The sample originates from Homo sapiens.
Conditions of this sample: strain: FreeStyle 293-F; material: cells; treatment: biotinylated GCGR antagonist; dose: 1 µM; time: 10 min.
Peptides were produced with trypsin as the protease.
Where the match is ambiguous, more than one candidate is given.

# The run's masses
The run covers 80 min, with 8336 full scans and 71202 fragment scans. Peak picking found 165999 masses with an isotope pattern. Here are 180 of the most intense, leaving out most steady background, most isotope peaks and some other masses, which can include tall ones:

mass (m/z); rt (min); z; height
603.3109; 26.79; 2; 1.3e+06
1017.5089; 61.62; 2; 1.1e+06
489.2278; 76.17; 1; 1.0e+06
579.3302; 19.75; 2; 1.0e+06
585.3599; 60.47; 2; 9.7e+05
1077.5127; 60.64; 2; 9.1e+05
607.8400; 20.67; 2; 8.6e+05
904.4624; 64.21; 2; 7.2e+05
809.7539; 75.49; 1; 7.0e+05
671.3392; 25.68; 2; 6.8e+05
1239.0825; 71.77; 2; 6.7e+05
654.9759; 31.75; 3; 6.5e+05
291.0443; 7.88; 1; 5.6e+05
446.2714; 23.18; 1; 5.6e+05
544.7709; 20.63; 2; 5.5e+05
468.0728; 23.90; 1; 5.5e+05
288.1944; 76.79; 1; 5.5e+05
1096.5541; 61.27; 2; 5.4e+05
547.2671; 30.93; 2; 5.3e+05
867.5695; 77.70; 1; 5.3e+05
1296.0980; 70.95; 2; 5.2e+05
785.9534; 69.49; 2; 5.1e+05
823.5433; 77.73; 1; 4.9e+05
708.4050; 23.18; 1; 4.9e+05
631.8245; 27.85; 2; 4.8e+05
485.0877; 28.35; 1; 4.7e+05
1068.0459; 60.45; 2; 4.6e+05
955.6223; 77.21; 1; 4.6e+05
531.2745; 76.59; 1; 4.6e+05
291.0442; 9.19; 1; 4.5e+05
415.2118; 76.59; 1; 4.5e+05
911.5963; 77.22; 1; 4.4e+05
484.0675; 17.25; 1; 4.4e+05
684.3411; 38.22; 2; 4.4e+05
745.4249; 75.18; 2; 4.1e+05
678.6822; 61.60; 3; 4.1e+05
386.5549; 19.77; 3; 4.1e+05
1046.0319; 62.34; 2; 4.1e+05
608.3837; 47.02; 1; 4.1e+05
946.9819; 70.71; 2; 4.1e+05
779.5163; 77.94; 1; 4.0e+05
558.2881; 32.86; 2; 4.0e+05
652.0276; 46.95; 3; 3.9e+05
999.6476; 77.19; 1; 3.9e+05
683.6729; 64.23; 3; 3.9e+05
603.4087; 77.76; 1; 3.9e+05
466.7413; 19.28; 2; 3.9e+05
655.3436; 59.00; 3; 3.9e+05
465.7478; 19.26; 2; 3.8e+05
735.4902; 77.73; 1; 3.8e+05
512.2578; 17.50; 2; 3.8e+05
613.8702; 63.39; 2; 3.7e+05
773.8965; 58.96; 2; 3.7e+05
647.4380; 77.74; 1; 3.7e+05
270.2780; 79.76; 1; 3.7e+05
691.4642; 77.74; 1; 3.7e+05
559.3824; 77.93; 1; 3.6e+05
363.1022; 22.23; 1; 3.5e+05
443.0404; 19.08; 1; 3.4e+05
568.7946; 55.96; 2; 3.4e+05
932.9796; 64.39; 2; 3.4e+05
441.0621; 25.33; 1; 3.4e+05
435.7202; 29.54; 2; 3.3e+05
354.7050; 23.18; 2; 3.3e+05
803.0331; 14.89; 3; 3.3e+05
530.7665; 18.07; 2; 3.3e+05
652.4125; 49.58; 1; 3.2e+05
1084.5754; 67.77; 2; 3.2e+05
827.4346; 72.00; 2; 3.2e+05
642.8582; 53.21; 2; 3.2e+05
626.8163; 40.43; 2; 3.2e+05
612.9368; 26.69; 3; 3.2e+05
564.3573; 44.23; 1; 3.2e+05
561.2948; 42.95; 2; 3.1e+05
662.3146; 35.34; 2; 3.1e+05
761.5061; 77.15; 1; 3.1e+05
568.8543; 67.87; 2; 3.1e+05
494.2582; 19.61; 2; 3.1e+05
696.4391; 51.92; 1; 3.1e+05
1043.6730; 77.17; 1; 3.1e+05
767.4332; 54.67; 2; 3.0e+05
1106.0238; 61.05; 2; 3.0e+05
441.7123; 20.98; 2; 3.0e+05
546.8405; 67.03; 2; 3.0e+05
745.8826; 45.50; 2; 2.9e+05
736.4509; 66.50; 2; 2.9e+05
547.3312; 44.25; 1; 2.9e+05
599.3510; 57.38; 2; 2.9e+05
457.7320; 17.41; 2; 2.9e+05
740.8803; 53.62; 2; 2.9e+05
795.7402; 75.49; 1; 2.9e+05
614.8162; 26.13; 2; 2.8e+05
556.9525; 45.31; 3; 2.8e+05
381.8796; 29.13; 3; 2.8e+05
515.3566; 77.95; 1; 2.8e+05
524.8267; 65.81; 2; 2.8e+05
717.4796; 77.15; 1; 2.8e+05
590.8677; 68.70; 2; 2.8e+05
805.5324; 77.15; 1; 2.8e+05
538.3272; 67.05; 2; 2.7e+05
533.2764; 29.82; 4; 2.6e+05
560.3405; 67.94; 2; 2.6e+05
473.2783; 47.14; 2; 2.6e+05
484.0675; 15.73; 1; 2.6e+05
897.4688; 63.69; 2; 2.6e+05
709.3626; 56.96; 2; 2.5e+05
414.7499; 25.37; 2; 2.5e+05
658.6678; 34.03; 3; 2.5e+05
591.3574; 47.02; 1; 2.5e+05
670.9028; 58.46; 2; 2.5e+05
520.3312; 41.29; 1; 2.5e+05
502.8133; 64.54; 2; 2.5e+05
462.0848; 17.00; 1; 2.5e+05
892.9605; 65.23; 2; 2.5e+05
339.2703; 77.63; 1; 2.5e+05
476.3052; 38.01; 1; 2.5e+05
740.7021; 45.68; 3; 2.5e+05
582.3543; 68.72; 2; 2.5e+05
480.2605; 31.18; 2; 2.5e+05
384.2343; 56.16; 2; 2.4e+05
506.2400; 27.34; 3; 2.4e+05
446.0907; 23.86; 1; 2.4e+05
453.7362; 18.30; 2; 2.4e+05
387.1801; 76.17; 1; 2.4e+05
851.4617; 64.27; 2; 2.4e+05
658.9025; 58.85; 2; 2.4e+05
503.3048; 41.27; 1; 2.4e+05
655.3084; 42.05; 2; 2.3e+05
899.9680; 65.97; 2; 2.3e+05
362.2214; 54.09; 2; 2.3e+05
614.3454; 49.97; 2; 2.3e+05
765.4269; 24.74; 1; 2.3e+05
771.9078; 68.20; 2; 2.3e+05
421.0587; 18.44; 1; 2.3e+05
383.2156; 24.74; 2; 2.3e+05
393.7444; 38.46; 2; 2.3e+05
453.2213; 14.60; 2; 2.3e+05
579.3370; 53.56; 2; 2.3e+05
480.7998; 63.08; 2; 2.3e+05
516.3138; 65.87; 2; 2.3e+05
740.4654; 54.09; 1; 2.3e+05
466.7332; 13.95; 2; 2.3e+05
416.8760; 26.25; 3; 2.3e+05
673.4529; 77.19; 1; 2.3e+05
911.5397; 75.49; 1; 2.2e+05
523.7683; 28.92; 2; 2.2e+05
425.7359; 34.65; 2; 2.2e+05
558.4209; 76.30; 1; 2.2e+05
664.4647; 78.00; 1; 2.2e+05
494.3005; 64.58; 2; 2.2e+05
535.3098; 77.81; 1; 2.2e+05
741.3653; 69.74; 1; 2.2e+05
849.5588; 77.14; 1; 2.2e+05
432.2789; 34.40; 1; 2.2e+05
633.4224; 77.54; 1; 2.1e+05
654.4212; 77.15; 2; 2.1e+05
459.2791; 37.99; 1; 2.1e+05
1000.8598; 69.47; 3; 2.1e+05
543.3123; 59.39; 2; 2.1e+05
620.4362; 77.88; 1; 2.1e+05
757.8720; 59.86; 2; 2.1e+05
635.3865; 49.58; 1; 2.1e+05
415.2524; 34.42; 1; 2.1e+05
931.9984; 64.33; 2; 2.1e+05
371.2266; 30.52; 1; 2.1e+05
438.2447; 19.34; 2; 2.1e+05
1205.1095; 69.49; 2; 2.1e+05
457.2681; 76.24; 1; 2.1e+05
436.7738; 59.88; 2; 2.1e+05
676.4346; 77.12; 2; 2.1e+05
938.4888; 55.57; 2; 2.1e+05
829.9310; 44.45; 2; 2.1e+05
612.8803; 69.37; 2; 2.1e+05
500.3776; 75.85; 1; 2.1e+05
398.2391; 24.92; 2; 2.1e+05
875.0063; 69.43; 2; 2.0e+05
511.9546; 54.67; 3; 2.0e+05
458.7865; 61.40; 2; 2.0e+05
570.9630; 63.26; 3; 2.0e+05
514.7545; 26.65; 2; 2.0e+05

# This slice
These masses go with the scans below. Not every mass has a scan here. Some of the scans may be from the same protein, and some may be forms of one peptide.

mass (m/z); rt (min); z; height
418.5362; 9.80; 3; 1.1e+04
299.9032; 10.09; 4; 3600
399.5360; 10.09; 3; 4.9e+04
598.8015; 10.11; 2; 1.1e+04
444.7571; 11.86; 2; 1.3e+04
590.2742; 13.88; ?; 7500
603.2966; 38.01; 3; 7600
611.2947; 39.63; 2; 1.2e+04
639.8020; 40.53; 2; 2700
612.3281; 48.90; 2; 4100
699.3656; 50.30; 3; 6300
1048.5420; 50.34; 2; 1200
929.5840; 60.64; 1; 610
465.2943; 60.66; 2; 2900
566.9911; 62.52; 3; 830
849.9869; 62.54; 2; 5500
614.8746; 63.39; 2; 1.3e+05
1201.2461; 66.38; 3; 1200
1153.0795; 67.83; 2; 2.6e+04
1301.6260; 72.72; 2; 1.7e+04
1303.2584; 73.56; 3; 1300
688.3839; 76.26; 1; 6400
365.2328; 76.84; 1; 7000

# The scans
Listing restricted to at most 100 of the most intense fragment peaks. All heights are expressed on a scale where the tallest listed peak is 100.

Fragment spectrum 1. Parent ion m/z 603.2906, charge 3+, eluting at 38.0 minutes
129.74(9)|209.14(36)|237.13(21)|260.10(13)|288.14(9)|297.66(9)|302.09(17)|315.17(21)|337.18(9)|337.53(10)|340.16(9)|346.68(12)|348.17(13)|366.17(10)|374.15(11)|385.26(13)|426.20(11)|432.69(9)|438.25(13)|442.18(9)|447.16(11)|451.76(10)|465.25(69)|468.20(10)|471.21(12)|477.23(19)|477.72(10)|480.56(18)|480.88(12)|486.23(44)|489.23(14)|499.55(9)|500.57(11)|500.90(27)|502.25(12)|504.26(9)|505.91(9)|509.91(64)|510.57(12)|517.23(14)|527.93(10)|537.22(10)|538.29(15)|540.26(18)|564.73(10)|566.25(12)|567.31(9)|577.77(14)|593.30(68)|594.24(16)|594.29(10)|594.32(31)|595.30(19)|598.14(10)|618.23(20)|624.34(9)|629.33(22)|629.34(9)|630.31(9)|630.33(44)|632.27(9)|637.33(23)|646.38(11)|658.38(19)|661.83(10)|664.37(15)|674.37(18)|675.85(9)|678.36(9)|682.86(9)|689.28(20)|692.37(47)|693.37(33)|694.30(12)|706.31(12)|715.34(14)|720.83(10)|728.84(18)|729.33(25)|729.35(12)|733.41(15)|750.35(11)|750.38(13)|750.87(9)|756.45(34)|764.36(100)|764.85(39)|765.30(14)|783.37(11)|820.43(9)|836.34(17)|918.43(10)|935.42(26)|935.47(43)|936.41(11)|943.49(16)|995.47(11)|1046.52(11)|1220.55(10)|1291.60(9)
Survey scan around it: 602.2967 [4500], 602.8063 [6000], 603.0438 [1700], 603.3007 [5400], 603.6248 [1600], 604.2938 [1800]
Matched peaks: 237.13 [b_2] | 366.17 [b_3] | 465.25 [b_4] | 593.30 [b_5] | 692.37 [b_6] | 346.68 [b_6++] | 728.84 [b_13++] | 764.36 [b_14++] | 348.17 [b_3-H2O] | 674.37 [b_6-H2O] | 209.14 [a_2] | 664.37 [a_6] | 729.33 [b_13++ isotope]
ID: HVEVQVFGDHHGNAVY (possible)
Source protein: Methylcrotonoyl-CoA carboxylase subunit alpha, mitochondrial (MCCC1, Q96RQ3), if the peptide is right

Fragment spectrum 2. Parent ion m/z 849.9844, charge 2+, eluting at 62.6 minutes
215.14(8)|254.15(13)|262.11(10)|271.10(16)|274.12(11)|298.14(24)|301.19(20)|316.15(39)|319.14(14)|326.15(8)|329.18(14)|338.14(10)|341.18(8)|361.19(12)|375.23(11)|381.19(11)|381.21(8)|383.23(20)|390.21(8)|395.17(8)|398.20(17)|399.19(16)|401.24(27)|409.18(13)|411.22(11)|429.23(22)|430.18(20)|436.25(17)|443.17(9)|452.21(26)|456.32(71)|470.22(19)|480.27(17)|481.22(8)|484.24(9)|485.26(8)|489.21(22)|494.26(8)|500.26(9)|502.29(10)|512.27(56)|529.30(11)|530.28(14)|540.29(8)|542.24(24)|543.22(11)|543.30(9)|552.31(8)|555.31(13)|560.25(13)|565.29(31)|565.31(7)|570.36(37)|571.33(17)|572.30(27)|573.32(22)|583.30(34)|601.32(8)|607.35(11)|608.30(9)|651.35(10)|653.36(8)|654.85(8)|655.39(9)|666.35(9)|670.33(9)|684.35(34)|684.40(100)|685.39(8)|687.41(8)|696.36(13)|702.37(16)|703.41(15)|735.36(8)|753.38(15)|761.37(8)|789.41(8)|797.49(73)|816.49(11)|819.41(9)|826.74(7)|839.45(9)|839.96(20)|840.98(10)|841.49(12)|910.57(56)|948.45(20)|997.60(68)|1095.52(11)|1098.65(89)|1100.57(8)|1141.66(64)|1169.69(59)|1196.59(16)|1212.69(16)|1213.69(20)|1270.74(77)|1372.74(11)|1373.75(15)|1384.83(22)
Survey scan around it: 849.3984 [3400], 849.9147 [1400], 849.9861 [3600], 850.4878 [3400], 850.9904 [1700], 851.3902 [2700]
Matched peaks: 456.32 [y_4] | 570.36 [y_5] | 684.40 [y_6] | 797.49 [y_7] | 910.57 [y_8] | 997.60 [y_9] | 1098.65 [y_10] | 1169.69 [y_11] | 1270.74 [y_12] | 316.15 [b_3] | 429.23 [b_4] | 530.28 [b_5] | 601.32 [b_6] | 702.37 [b_7] | 789.41 [b_8] | 298.14 [b_3-H2O] | 411.22 [b_4-H2O] | 512.27 [b_5-H2O] | 583.30 [b_6-H2O] | 684.35 [b_7-H2O] | 401.24 [a_4] | 502.29 [a_5] | 840.98 [prec-H2O++] | 215.14 [int(LT)] | 326.15 [int(NNP)] | 841.49 [prec-H2O++ isotope]
ID: ESVLTATSILNNPIVK (confident)
Source protein: DBIRD complex subunit ZNF326 (ZNF326, Q5BKZ1)

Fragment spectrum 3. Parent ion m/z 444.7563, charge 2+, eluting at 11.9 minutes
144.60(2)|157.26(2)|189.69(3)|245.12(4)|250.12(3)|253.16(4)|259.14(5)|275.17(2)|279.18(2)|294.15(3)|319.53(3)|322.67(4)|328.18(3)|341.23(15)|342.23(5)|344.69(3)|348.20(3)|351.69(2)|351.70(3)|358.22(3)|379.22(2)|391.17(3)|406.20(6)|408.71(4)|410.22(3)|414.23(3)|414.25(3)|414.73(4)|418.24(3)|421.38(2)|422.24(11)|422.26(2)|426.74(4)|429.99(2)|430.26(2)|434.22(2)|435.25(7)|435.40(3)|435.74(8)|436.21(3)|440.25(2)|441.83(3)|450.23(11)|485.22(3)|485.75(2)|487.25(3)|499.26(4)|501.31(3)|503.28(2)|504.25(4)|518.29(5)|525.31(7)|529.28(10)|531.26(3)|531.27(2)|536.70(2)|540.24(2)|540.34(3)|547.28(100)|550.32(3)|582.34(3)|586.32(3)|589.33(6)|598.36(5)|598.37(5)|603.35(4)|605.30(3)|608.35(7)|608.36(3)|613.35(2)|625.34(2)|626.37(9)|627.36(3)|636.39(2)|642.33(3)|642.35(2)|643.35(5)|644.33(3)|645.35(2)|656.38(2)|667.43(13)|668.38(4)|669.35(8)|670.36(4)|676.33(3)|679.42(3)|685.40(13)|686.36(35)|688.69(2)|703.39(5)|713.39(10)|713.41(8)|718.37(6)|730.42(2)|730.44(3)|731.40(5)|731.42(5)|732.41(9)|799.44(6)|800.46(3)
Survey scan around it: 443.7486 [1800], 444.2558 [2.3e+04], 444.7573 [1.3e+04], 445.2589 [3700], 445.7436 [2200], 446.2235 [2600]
Matched peaks: 418.24 [y_4] | 547.28 [y_5] | 732.41 [y_7] | 342.23 [b_3] | 613.35 [b_6] | 259.14 [y_2-NH3] | 529.28 [y_5-H2O] | 435.74 [prec-H2O++]
ID: RKGEAATR (possible)
Source protein: 3'-5' RNA nuclease TATDN2 (TATDN2, Q93075), if the peptide is right

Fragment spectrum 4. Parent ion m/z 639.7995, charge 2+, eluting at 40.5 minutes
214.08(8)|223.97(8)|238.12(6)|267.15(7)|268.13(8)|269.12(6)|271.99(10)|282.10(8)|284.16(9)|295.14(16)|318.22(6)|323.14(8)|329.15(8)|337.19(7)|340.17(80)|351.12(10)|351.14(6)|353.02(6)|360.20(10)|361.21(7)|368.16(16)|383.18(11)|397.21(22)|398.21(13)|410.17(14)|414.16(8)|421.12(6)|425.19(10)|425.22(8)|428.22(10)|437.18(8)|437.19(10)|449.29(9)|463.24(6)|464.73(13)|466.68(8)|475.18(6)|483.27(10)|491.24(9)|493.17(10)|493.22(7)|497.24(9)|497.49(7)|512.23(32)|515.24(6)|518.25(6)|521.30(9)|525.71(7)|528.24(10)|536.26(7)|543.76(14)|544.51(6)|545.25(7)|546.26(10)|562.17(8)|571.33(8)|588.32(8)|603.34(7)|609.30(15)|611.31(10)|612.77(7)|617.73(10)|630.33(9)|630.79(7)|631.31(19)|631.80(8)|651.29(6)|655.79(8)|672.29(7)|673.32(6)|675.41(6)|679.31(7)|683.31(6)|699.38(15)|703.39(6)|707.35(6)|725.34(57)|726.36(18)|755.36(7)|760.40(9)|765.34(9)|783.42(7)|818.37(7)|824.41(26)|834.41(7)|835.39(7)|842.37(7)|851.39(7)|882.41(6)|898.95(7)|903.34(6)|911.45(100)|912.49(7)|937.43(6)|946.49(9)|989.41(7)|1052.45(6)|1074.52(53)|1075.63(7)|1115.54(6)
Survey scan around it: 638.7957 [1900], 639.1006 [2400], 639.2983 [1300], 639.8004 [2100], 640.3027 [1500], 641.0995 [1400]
Matched peaks: 397.21 [y_3] | 512.23 [y_4] | 611.31 [y_5] | 725.34 [y_6] | 824.41 [y_7] | 911.45 [y_8] | 1074.52 [y_9] | 368.16 [b_2] | 882.41 [b_7] | 437.18 [b_3-H2O] | 536.26 [b_4-H2O] | 340.17 [a_2] | 329.15 [int(NVD)]
ID: (+57.02)-FYSVNVDYSK (probable)
Source protein: Cytochrome c oxidase subunit NDUFA4 (NDUFA4, O00483)

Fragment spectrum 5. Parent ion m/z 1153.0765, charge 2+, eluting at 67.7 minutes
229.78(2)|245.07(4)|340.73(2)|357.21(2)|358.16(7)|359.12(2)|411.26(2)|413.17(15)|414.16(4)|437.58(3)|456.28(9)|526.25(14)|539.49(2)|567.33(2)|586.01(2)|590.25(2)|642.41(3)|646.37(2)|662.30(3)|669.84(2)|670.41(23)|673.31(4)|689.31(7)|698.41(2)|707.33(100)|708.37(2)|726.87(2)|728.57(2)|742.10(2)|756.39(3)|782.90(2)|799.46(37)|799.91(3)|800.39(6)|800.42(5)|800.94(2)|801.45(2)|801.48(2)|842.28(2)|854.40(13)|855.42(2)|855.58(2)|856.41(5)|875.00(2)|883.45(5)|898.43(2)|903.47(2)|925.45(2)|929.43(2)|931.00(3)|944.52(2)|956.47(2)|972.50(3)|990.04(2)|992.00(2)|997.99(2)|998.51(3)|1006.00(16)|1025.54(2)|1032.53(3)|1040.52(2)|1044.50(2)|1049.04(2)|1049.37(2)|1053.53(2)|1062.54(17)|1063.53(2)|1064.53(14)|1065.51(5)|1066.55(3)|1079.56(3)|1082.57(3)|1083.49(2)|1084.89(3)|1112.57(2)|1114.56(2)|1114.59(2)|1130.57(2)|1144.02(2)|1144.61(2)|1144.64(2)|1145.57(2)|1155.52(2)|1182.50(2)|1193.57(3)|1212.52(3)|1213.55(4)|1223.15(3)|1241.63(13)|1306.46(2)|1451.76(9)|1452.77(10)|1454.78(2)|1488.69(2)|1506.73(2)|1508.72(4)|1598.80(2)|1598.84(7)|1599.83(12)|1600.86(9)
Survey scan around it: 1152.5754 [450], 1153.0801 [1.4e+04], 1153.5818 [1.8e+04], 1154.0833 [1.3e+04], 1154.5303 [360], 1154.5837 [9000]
Matched peaks: no assignments
ID: not identified

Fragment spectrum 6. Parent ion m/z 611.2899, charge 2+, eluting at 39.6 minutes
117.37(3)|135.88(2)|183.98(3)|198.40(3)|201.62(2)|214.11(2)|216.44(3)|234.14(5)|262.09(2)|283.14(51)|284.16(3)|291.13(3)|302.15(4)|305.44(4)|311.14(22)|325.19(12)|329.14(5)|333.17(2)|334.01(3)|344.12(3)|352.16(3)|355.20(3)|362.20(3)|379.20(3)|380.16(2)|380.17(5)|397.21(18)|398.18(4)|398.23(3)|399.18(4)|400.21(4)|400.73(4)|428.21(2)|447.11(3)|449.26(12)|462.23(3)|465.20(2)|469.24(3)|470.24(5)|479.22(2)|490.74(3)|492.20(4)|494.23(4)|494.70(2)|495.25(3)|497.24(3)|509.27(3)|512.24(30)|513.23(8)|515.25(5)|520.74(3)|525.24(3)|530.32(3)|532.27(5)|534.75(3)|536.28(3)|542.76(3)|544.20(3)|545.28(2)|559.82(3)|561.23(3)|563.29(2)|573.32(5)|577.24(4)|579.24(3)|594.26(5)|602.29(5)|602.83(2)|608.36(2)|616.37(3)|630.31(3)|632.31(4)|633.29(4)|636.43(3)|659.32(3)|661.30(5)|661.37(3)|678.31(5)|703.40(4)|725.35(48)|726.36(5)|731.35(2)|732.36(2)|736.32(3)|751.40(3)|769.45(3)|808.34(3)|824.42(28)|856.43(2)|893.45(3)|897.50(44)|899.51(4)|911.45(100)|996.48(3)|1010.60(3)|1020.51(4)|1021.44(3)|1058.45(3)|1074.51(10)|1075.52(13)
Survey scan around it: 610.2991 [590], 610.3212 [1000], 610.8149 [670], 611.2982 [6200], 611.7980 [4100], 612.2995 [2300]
Compared with scan 4, the neutral mass is about 57.02 Da lighter. Shared peaks include that scan's y_3, y_4, y_6, y_7, y_8 and y_9. Shifted by that mass: scan 4's b_2 to 311.14.
Matched peaks: 234.14 [y_2] | 397.21 [y_3] | 512.24 [y_4] | 725.35 [y_6] | 824.42 [y_7] | 911.45 [y_8] | 1074.51 [y_9] | 311.14 [b_2] | 398.18 [b_3] | 497.24 [b_4] | 379.20 [y_3-H2O] | 494.23 [y_4-H2O] | 893.45 [y_8-H2O] | 380.16 [b_3-H2O] | 479.22 [b_4-H2O] | 594.26 [b_5-NH3] | 808.34 [b_7-NH3] | 1058.45 [b_9-NH3] | 283.14 [a_2] | 602.29 [prec-H2O++] | 465.20 [int(VDYS)] | 1075.52 [y_9 isotope]
ID: FYSVNVDYSK (confident)
Source protein: Cytochrome c oxidase subunit NDUFA4 (NDUFA4, O00483)

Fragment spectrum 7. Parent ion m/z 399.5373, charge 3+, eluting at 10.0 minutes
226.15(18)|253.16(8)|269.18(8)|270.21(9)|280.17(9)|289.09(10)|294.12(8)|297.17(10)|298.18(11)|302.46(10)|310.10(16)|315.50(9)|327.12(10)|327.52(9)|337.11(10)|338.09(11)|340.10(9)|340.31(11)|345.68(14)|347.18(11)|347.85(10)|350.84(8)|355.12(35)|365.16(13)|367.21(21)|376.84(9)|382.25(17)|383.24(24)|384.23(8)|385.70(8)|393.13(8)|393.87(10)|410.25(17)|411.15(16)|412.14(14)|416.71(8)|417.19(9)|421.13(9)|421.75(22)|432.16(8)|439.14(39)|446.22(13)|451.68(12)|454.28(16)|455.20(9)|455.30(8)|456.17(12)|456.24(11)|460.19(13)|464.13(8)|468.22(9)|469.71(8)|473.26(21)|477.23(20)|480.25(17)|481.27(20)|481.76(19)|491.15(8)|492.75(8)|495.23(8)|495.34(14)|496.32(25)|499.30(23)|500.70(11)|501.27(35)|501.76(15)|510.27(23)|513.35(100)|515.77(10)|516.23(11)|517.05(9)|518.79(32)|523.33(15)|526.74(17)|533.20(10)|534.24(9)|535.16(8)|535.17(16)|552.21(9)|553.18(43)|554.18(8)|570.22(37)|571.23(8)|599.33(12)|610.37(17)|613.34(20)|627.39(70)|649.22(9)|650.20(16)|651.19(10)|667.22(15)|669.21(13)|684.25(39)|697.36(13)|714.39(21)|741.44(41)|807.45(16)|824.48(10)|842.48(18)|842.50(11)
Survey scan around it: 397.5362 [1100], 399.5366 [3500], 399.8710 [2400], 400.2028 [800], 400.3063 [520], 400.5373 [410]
Matched peaks: 513.35 [y_4] | 627.39 [y_5] | 741.44 [y_6] | 842.48 [y_7] | 421.75 [y_7++] | 518.79 [y_9++] | 355.12 [b_3] | 456.17 [b_4] | 570.22 [b_5] | 684.25 [b_6] | 477.23 [b_8++] | 226.15 [y_2-H2O] | 382.25 [y_3-H2O] | 383.24 [y_3-NH3] | 495.34 [y_4-H2O] | 496.32 [y_4-NH3] | 610.37 [y_5-NH3] | 824.48 [y_7-H2O] | 481.27 [y_8-H2O++] | 481.76 [y_8-NH3++] | 510.27 [y_9-NH3++] | 337.11 [b_3-H2O] | 553.18 [b_5-NH3] | 667.22 [b_6-NH3] | 468.22 [b_8-H2O++] | 327.12 [a_3] | 393.87 [prec-NH3+++] | 384.23 [int(NLR)]
ID: C(+57.02)GHTNNLRPK (confident)
Source protein: Ubiquitin-ribosomal protein eL40 fusion protein (UBA52, P62987)

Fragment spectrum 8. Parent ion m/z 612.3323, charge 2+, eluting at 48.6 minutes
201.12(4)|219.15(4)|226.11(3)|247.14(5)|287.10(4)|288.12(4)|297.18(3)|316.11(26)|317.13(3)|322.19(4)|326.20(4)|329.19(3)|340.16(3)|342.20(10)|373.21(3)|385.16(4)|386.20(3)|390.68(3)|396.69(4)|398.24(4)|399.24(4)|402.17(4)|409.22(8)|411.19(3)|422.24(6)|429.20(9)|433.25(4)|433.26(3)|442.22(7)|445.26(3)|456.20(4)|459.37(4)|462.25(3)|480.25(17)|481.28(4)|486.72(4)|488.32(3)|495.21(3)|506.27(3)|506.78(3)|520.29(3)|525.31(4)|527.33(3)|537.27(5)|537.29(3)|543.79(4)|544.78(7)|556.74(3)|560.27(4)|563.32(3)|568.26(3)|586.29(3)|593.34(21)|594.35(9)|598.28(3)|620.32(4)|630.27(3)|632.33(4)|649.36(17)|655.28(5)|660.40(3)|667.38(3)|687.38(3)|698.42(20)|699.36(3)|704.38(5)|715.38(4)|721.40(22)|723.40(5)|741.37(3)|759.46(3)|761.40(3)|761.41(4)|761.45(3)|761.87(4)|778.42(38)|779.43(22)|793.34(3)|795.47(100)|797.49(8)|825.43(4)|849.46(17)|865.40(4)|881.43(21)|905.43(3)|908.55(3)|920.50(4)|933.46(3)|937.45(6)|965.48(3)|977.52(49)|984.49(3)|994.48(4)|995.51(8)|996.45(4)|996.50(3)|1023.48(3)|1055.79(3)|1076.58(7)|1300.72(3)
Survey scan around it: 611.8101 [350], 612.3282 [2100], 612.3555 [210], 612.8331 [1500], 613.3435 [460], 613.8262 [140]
Matched peaks: 322.19 [y_2] | 563.32 [y_4] | 721.40 [y_6] | 778.42 [y_7] | 849.46 [y_8] | 920.50 [y_9] | 977.52 [y_10] | 1076.58 [y_11] | 247.14 [b_2] | 704.38 [y_6-NH3] | 761.40 [y_7-NH3] | 480.25 [y_10-H2O++] | 219.15 [a_2]
ID: FVGAAGASQLFR (confident)
Source protein: Mitochondrial pyruvate carrier 2 (MPC2, O95563)

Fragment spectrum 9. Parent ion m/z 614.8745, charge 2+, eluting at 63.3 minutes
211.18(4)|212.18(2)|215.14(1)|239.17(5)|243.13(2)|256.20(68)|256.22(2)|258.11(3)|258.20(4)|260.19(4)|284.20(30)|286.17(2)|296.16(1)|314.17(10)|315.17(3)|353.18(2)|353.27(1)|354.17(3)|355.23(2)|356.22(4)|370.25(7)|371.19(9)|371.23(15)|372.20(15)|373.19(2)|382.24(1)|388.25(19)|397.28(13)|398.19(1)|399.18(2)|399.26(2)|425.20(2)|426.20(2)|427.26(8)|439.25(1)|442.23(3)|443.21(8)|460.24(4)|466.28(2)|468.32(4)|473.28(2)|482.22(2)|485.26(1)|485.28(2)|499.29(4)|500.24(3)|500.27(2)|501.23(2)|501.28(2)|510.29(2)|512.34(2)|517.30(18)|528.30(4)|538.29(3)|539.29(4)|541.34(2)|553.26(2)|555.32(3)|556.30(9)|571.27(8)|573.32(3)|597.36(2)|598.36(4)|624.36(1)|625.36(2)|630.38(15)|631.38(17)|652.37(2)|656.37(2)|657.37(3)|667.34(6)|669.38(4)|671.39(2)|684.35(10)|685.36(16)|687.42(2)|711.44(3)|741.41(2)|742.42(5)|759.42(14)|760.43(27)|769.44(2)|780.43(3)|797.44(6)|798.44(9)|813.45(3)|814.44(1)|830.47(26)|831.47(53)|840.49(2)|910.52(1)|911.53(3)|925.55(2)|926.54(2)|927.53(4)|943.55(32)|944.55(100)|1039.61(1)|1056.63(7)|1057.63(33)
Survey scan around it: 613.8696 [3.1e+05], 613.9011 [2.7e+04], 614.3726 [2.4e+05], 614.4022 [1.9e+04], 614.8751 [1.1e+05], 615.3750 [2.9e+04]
Matched peaks: no assignments
ID: unknown

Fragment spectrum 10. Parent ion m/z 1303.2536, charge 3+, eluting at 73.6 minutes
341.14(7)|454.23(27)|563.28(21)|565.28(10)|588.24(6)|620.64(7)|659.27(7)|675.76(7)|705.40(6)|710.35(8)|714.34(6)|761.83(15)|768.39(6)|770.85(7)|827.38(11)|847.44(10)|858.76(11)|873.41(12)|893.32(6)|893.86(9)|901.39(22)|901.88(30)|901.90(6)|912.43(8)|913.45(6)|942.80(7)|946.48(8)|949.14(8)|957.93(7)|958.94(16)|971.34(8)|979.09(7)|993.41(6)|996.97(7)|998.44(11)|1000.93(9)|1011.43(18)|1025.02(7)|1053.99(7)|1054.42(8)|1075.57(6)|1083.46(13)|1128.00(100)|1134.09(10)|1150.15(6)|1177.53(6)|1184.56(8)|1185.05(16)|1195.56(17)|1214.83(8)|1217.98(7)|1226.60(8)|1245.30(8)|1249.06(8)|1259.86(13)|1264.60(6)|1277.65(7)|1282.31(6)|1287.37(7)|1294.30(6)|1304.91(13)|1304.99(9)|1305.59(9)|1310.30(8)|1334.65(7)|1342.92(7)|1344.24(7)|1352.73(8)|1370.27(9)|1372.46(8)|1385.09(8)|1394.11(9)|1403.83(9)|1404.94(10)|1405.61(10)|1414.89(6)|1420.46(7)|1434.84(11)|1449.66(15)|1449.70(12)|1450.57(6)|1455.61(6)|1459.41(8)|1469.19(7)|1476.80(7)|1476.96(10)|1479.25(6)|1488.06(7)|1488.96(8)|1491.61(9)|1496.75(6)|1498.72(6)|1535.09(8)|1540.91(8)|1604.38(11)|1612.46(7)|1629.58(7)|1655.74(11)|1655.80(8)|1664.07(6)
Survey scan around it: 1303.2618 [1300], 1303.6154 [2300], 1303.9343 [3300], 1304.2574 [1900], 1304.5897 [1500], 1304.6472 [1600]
Matched peaks: 563.28 [y_5] | 710.35 [y_6] | 873.41 [y_7] | 901.39 [y_14++] | 957.93 [y_15++] | 1128.00 [y_18++] | 1184.56 [y_19++] | 1249.06 [y_20++] | 1498.72 [y_25++] | 1011.43 [b_8] | 1195.56 [b_10] | 993.41 [b_8-H2O] | 1177.53 [b_10-H2O] | 341.14 [int(PNE)] | 454.23 [int(EIPN)] | 714.34 [int(PNELPY)]
ID: C(+57.02)WTYETAVALDTEIPNELPYNDYFEYFGPDFK (probable)
Source protein: Histone deacetylase 1 (HDAC1, Q13547)

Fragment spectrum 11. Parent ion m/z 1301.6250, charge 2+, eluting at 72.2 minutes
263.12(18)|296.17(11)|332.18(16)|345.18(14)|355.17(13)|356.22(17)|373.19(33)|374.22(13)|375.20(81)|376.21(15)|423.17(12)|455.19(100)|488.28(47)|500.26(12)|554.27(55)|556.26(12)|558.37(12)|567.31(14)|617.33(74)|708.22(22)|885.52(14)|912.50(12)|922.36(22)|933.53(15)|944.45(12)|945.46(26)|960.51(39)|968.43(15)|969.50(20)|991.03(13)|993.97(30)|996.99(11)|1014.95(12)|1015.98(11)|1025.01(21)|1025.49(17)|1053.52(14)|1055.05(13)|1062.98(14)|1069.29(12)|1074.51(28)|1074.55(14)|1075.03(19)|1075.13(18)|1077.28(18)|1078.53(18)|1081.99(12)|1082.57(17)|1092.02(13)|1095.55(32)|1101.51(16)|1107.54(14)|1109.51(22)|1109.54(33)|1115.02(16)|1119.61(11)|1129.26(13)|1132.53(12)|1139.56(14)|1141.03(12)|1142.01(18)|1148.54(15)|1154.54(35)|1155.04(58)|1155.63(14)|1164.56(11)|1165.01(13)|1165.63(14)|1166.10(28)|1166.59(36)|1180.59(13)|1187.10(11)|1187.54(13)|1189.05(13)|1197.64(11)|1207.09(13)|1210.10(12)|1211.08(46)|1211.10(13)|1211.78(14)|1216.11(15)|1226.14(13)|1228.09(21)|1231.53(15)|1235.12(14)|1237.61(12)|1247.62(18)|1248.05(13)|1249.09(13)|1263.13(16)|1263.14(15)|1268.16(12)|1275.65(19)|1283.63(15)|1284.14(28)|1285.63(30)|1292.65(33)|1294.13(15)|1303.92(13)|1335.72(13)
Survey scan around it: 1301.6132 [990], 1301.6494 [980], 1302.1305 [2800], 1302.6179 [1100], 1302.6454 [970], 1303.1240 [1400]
Matched peaks: 455.19 [y_3] | 554.27 [y_4] | 375.20 [b_3] | 488.28 [b_4] | 617.33 [b_5] | 960.51 [b_8] | 1025.01 [b_17++] | 1074.51 [b_18++] | 1154.54 [b_19++] | 1211.08 [b_20++] | 1015.98 [b_17-H2O++] | 373.19 [int(VC(+57.02)I)] | 1155.04 [b_19++ isotope]
ID: NFLIEPFVPHSQAEEFYVC(+57.02)IY (possible)
Source protein: ATP-citrate synthase (ACLY, P53396), if the peptide is right

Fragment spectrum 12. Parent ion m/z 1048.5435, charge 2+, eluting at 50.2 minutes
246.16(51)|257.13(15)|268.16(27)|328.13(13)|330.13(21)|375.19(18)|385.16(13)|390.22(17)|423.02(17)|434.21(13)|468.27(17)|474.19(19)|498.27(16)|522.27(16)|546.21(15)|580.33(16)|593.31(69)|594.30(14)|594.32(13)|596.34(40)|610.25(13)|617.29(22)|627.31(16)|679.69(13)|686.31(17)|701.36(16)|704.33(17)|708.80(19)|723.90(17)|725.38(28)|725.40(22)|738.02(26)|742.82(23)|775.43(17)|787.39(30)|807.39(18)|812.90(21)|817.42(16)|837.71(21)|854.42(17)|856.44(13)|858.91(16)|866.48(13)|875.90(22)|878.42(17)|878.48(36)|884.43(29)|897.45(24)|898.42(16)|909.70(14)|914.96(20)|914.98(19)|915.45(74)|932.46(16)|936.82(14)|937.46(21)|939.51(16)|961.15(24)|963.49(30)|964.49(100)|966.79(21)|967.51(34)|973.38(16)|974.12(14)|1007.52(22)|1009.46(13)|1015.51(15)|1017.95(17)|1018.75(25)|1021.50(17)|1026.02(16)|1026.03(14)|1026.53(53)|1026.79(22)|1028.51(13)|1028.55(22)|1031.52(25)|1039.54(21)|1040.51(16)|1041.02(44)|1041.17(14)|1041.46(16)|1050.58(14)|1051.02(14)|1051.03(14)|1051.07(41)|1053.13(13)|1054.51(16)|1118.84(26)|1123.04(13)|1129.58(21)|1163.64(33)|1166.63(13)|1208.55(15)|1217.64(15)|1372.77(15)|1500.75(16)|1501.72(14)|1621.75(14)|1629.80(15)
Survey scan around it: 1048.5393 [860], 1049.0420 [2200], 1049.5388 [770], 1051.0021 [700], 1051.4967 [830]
Matched peaks: 246.16 [y_2] | 375.19 [y_3] | 522.27 [y_4] | 593.31 [y_5] | 787.39 [y_7] | 915.45 [y_8] | 1028.51 [y_9] | 1129.58 [y_10] | 1500.75 [y_13] | 914.96 [y_16++] | 963.49 [y_17++] | 268.16 [b_2] | 468.27 [b_4] | 596.34 [b_5] | 725.38 [b_6] | 854.42 [b_7] | 967.51 [b_8] | 898.42 [y_8-NH3] | 1163.64 [b_10-H2O] | 1039.54 [prec-H2O++]
ID: (+57.02)-IPLSQEEITLQGHAFEAR (probable)
Source protein: Methylcrotonoyl-CoA carboxylase subunit alpha, mitochondrial (MCCC1, Q96RQ3)

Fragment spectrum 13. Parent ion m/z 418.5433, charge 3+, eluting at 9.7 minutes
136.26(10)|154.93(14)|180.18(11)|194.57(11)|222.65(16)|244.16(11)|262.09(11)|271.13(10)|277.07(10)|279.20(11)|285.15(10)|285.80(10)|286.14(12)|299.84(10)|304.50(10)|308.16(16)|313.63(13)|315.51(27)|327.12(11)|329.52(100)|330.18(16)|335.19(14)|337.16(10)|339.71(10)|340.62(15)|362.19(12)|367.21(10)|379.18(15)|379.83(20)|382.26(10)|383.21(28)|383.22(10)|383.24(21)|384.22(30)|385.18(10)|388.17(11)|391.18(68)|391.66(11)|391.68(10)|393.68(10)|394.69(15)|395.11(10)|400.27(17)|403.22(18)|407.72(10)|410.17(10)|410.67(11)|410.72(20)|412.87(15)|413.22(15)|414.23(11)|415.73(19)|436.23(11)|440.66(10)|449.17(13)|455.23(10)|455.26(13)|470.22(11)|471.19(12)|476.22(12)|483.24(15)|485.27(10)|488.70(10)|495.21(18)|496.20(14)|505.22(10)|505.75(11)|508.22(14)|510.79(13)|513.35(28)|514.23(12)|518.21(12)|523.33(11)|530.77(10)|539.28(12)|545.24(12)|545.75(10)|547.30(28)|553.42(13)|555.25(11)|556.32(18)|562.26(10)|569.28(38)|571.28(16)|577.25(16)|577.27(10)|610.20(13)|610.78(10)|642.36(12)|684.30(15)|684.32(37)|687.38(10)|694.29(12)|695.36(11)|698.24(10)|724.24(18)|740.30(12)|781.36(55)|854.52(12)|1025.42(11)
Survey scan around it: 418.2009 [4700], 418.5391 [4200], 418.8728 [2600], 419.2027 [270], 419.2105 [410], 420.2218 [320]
Matched peaks: 244.16 [y_2] | 400.27 [y_3] | 513.35 [y_4] | 547.30 [y_9++] | 383.24 [y_3-NH3] | 610.20 [b_5-NH3] | 724.24 [b_6-NH3] | 545.75 [b_9-NH3++] | 412.87 [prec-NH3+++]
ID: C(+57.02)GH(+57.02)TNNLRPK (unlikely)
Source protein: Ubiquitin-ribosomal protein eL40 fusion protein (UBA52, P62987), if the peptide is right

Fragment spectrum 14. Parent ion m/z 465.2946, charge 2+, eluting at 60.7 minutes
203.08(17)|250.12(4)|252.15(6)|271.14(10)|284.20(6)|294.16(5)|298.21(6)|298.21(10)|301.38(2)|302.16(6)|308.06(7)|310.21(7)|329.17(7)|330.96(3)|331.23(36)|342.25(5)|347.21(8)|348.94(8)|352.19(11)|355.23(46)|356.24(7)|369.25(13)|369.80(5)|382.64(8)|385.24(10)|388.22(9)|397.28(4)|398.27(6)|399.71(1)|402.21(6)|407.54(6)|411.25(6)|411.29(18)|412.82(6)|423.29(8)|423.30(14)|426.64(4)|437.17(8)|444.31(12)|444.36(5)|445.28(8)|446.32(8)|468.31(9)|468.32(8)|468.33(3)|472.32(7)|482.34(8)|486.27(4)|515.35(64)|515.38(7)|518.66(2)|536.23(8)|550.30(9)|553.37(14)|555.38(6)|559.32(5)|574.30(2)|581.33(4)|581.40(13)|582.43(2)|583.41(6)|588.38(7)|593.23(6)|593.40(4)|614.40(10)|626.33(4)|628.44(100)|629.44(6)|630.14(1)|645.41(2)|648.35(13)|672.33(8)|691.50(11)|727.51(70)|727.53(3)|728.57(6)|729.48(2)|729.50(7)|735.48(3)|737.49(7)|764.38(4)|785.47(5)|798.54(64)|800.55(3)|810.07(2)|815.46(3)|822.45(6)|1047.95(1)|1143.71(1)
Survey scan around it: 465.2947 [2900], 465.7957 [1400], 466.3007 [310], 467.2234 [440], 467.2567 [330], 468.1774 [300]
Matched peaks: 331.23 [y_3] | 444.31 [y_4] | 515.35 [y_5] | 628.44 [y_6] | 727.51 [y_7] | 798.54 [y_8] | 203.08 [b_2] | 302.16 [b_3] | 486.27 [b_5] | 284.20 [int(AVL)] | 298.21 [int(LAL)] | 355.23 [int(AVLA)] | 369.25 [int(ALLA)] | 397.28 [int(VLAL)] | 411.29 [int(LALL)]
ID: MAVLALLAK (confident)
Source protein: DNA-dependent protein kinase catalytic subunit (PRKDC, P78527)

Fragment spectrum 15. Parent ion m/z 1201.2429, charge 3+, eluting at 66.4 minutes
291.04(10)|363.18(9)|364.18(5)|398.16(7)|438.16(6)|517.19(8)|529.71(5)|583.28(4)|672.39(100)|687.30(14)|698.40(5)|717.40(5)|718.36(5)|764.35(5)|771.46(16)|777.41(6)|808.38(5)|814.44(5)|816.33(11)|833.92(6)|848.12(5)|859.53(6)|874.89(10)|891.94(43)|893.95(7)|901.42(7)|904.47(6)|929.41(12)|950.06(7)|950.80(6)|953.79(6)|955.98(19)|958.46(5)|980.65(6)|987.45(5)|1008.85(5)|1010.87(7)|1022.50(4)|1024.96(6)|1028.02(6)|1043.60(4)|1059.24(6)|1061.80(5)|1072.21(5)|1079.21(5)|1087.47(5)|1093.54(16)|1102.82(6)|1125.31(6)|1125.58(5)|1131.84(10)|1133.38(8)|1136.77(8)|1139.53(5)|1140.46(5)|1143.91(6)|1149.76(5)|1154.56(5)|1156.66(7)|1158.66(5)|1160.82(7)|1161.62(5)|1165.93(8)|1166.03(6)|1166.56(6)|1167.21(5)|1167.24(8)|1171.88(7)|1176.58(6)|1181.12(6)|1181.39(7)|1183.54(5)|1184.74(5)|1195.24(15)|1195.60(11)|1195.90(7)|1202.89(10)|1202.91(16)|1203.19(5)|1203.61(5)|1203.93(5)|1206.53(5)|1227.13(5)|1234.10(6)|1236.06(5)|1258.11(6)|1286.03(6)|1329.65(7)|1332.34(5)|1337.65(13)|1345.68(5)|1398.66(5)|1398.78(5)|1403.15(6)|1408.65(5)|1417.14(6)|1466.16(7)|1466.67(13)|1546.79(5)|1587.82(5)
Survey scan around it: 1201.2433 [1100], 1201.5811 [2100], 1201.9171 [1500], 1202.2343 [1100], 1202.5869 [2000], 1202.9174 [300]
Matched peaks: 363.18 [y_3] | 672.39 [y_6] | 771.46 [y_7] | 891.94 [y_17++] | 955.98 [y_19++] | 1093.54 [y_21++] | 1258.11 [y_24++] | 517.19 [b_5] | 687.30 [b_7] | 816.33 [b_8] | 929.41 [b_9] | 1087.47 [b_11] | 1398.66 [b_14-H2O] | 901.42 [a_9] | 1195.24 [prec-H2O+++]
ID: N(+0.98)GQESGLEIGTDTIQFGAPASNGNENEVVPVLSEK (probable)
Source protein: Protein PRRC2C (PRRC2C, Q9Y520)

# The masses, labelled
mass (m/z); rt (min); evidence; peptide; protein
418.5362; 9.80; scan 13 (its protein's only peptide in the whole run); C(+57.02)GH(+57.02)TNNLRPK (only a guess); UBA52, if the peptide is right (rests on one peptide)
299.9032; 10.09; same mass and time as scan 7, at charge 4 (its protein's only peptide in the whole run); C(+57.02)GHTNNLRPK; UBA52 (rests on one peptide)
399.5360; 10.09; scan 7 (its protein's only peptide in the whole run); C(+57.02)GHTNNLRPK; UBA52 (rests on one peptide)
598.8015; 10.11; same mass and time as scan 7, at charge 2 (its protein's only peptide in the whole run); C(+57.02)GHTNNLRPK; UBA52 (rests on one peptide)
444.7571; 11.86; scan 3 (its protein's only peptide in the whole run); RKGEAATR (only a guess); TATDN2, if the peptide is right (rests on one peptide)
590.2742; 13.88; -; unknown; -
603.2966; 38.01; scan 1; HVEVQVFGDHHGNAVY (uncertain); MCCC1, if the peptide is right
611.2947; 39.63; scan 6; FYSVNVDYSK; NDUFA4
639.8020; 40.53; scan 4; (+57.02)-FYSVNVDYSK; NDUFA4
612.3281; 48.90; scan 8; FVGAAGASQLFR; MPC2
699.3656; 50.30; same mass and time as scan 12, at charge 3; (+57.02)-IPLSQEEITLQGHAFEAR; MCCC1
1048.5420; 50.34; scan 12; (+57.02)-IPLSQEEITLQGHAFEAR; MCCC1
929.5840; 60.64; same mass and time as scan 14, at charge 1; MAVLALLAK; PRKDC
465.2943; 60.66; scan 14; MAVLALLAK; PRKDC
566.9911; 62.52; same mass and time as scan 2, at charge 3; ESVLTATSILNNPIVK; ZNF326
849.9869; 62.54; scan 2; ESVLTATSILNNPIVK; ZNF326
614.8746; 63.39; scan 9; unknown; -
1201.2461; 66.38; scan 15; N(+0.98)GQESGLEIGTDTIQFGAPASNGNENEVVPVLSEK; PRRC2C
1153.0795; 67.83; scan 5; unknown; -
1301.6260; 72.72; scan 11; NFLIEPFVPHSQAEEFYVC(+57.02)IY (uncertain); ACLY, if the peptide is right
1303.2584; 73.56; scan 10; C(+57.02)WTYETAVALDTEIPNELPYNDYFEYFGPDFK; HDAC1
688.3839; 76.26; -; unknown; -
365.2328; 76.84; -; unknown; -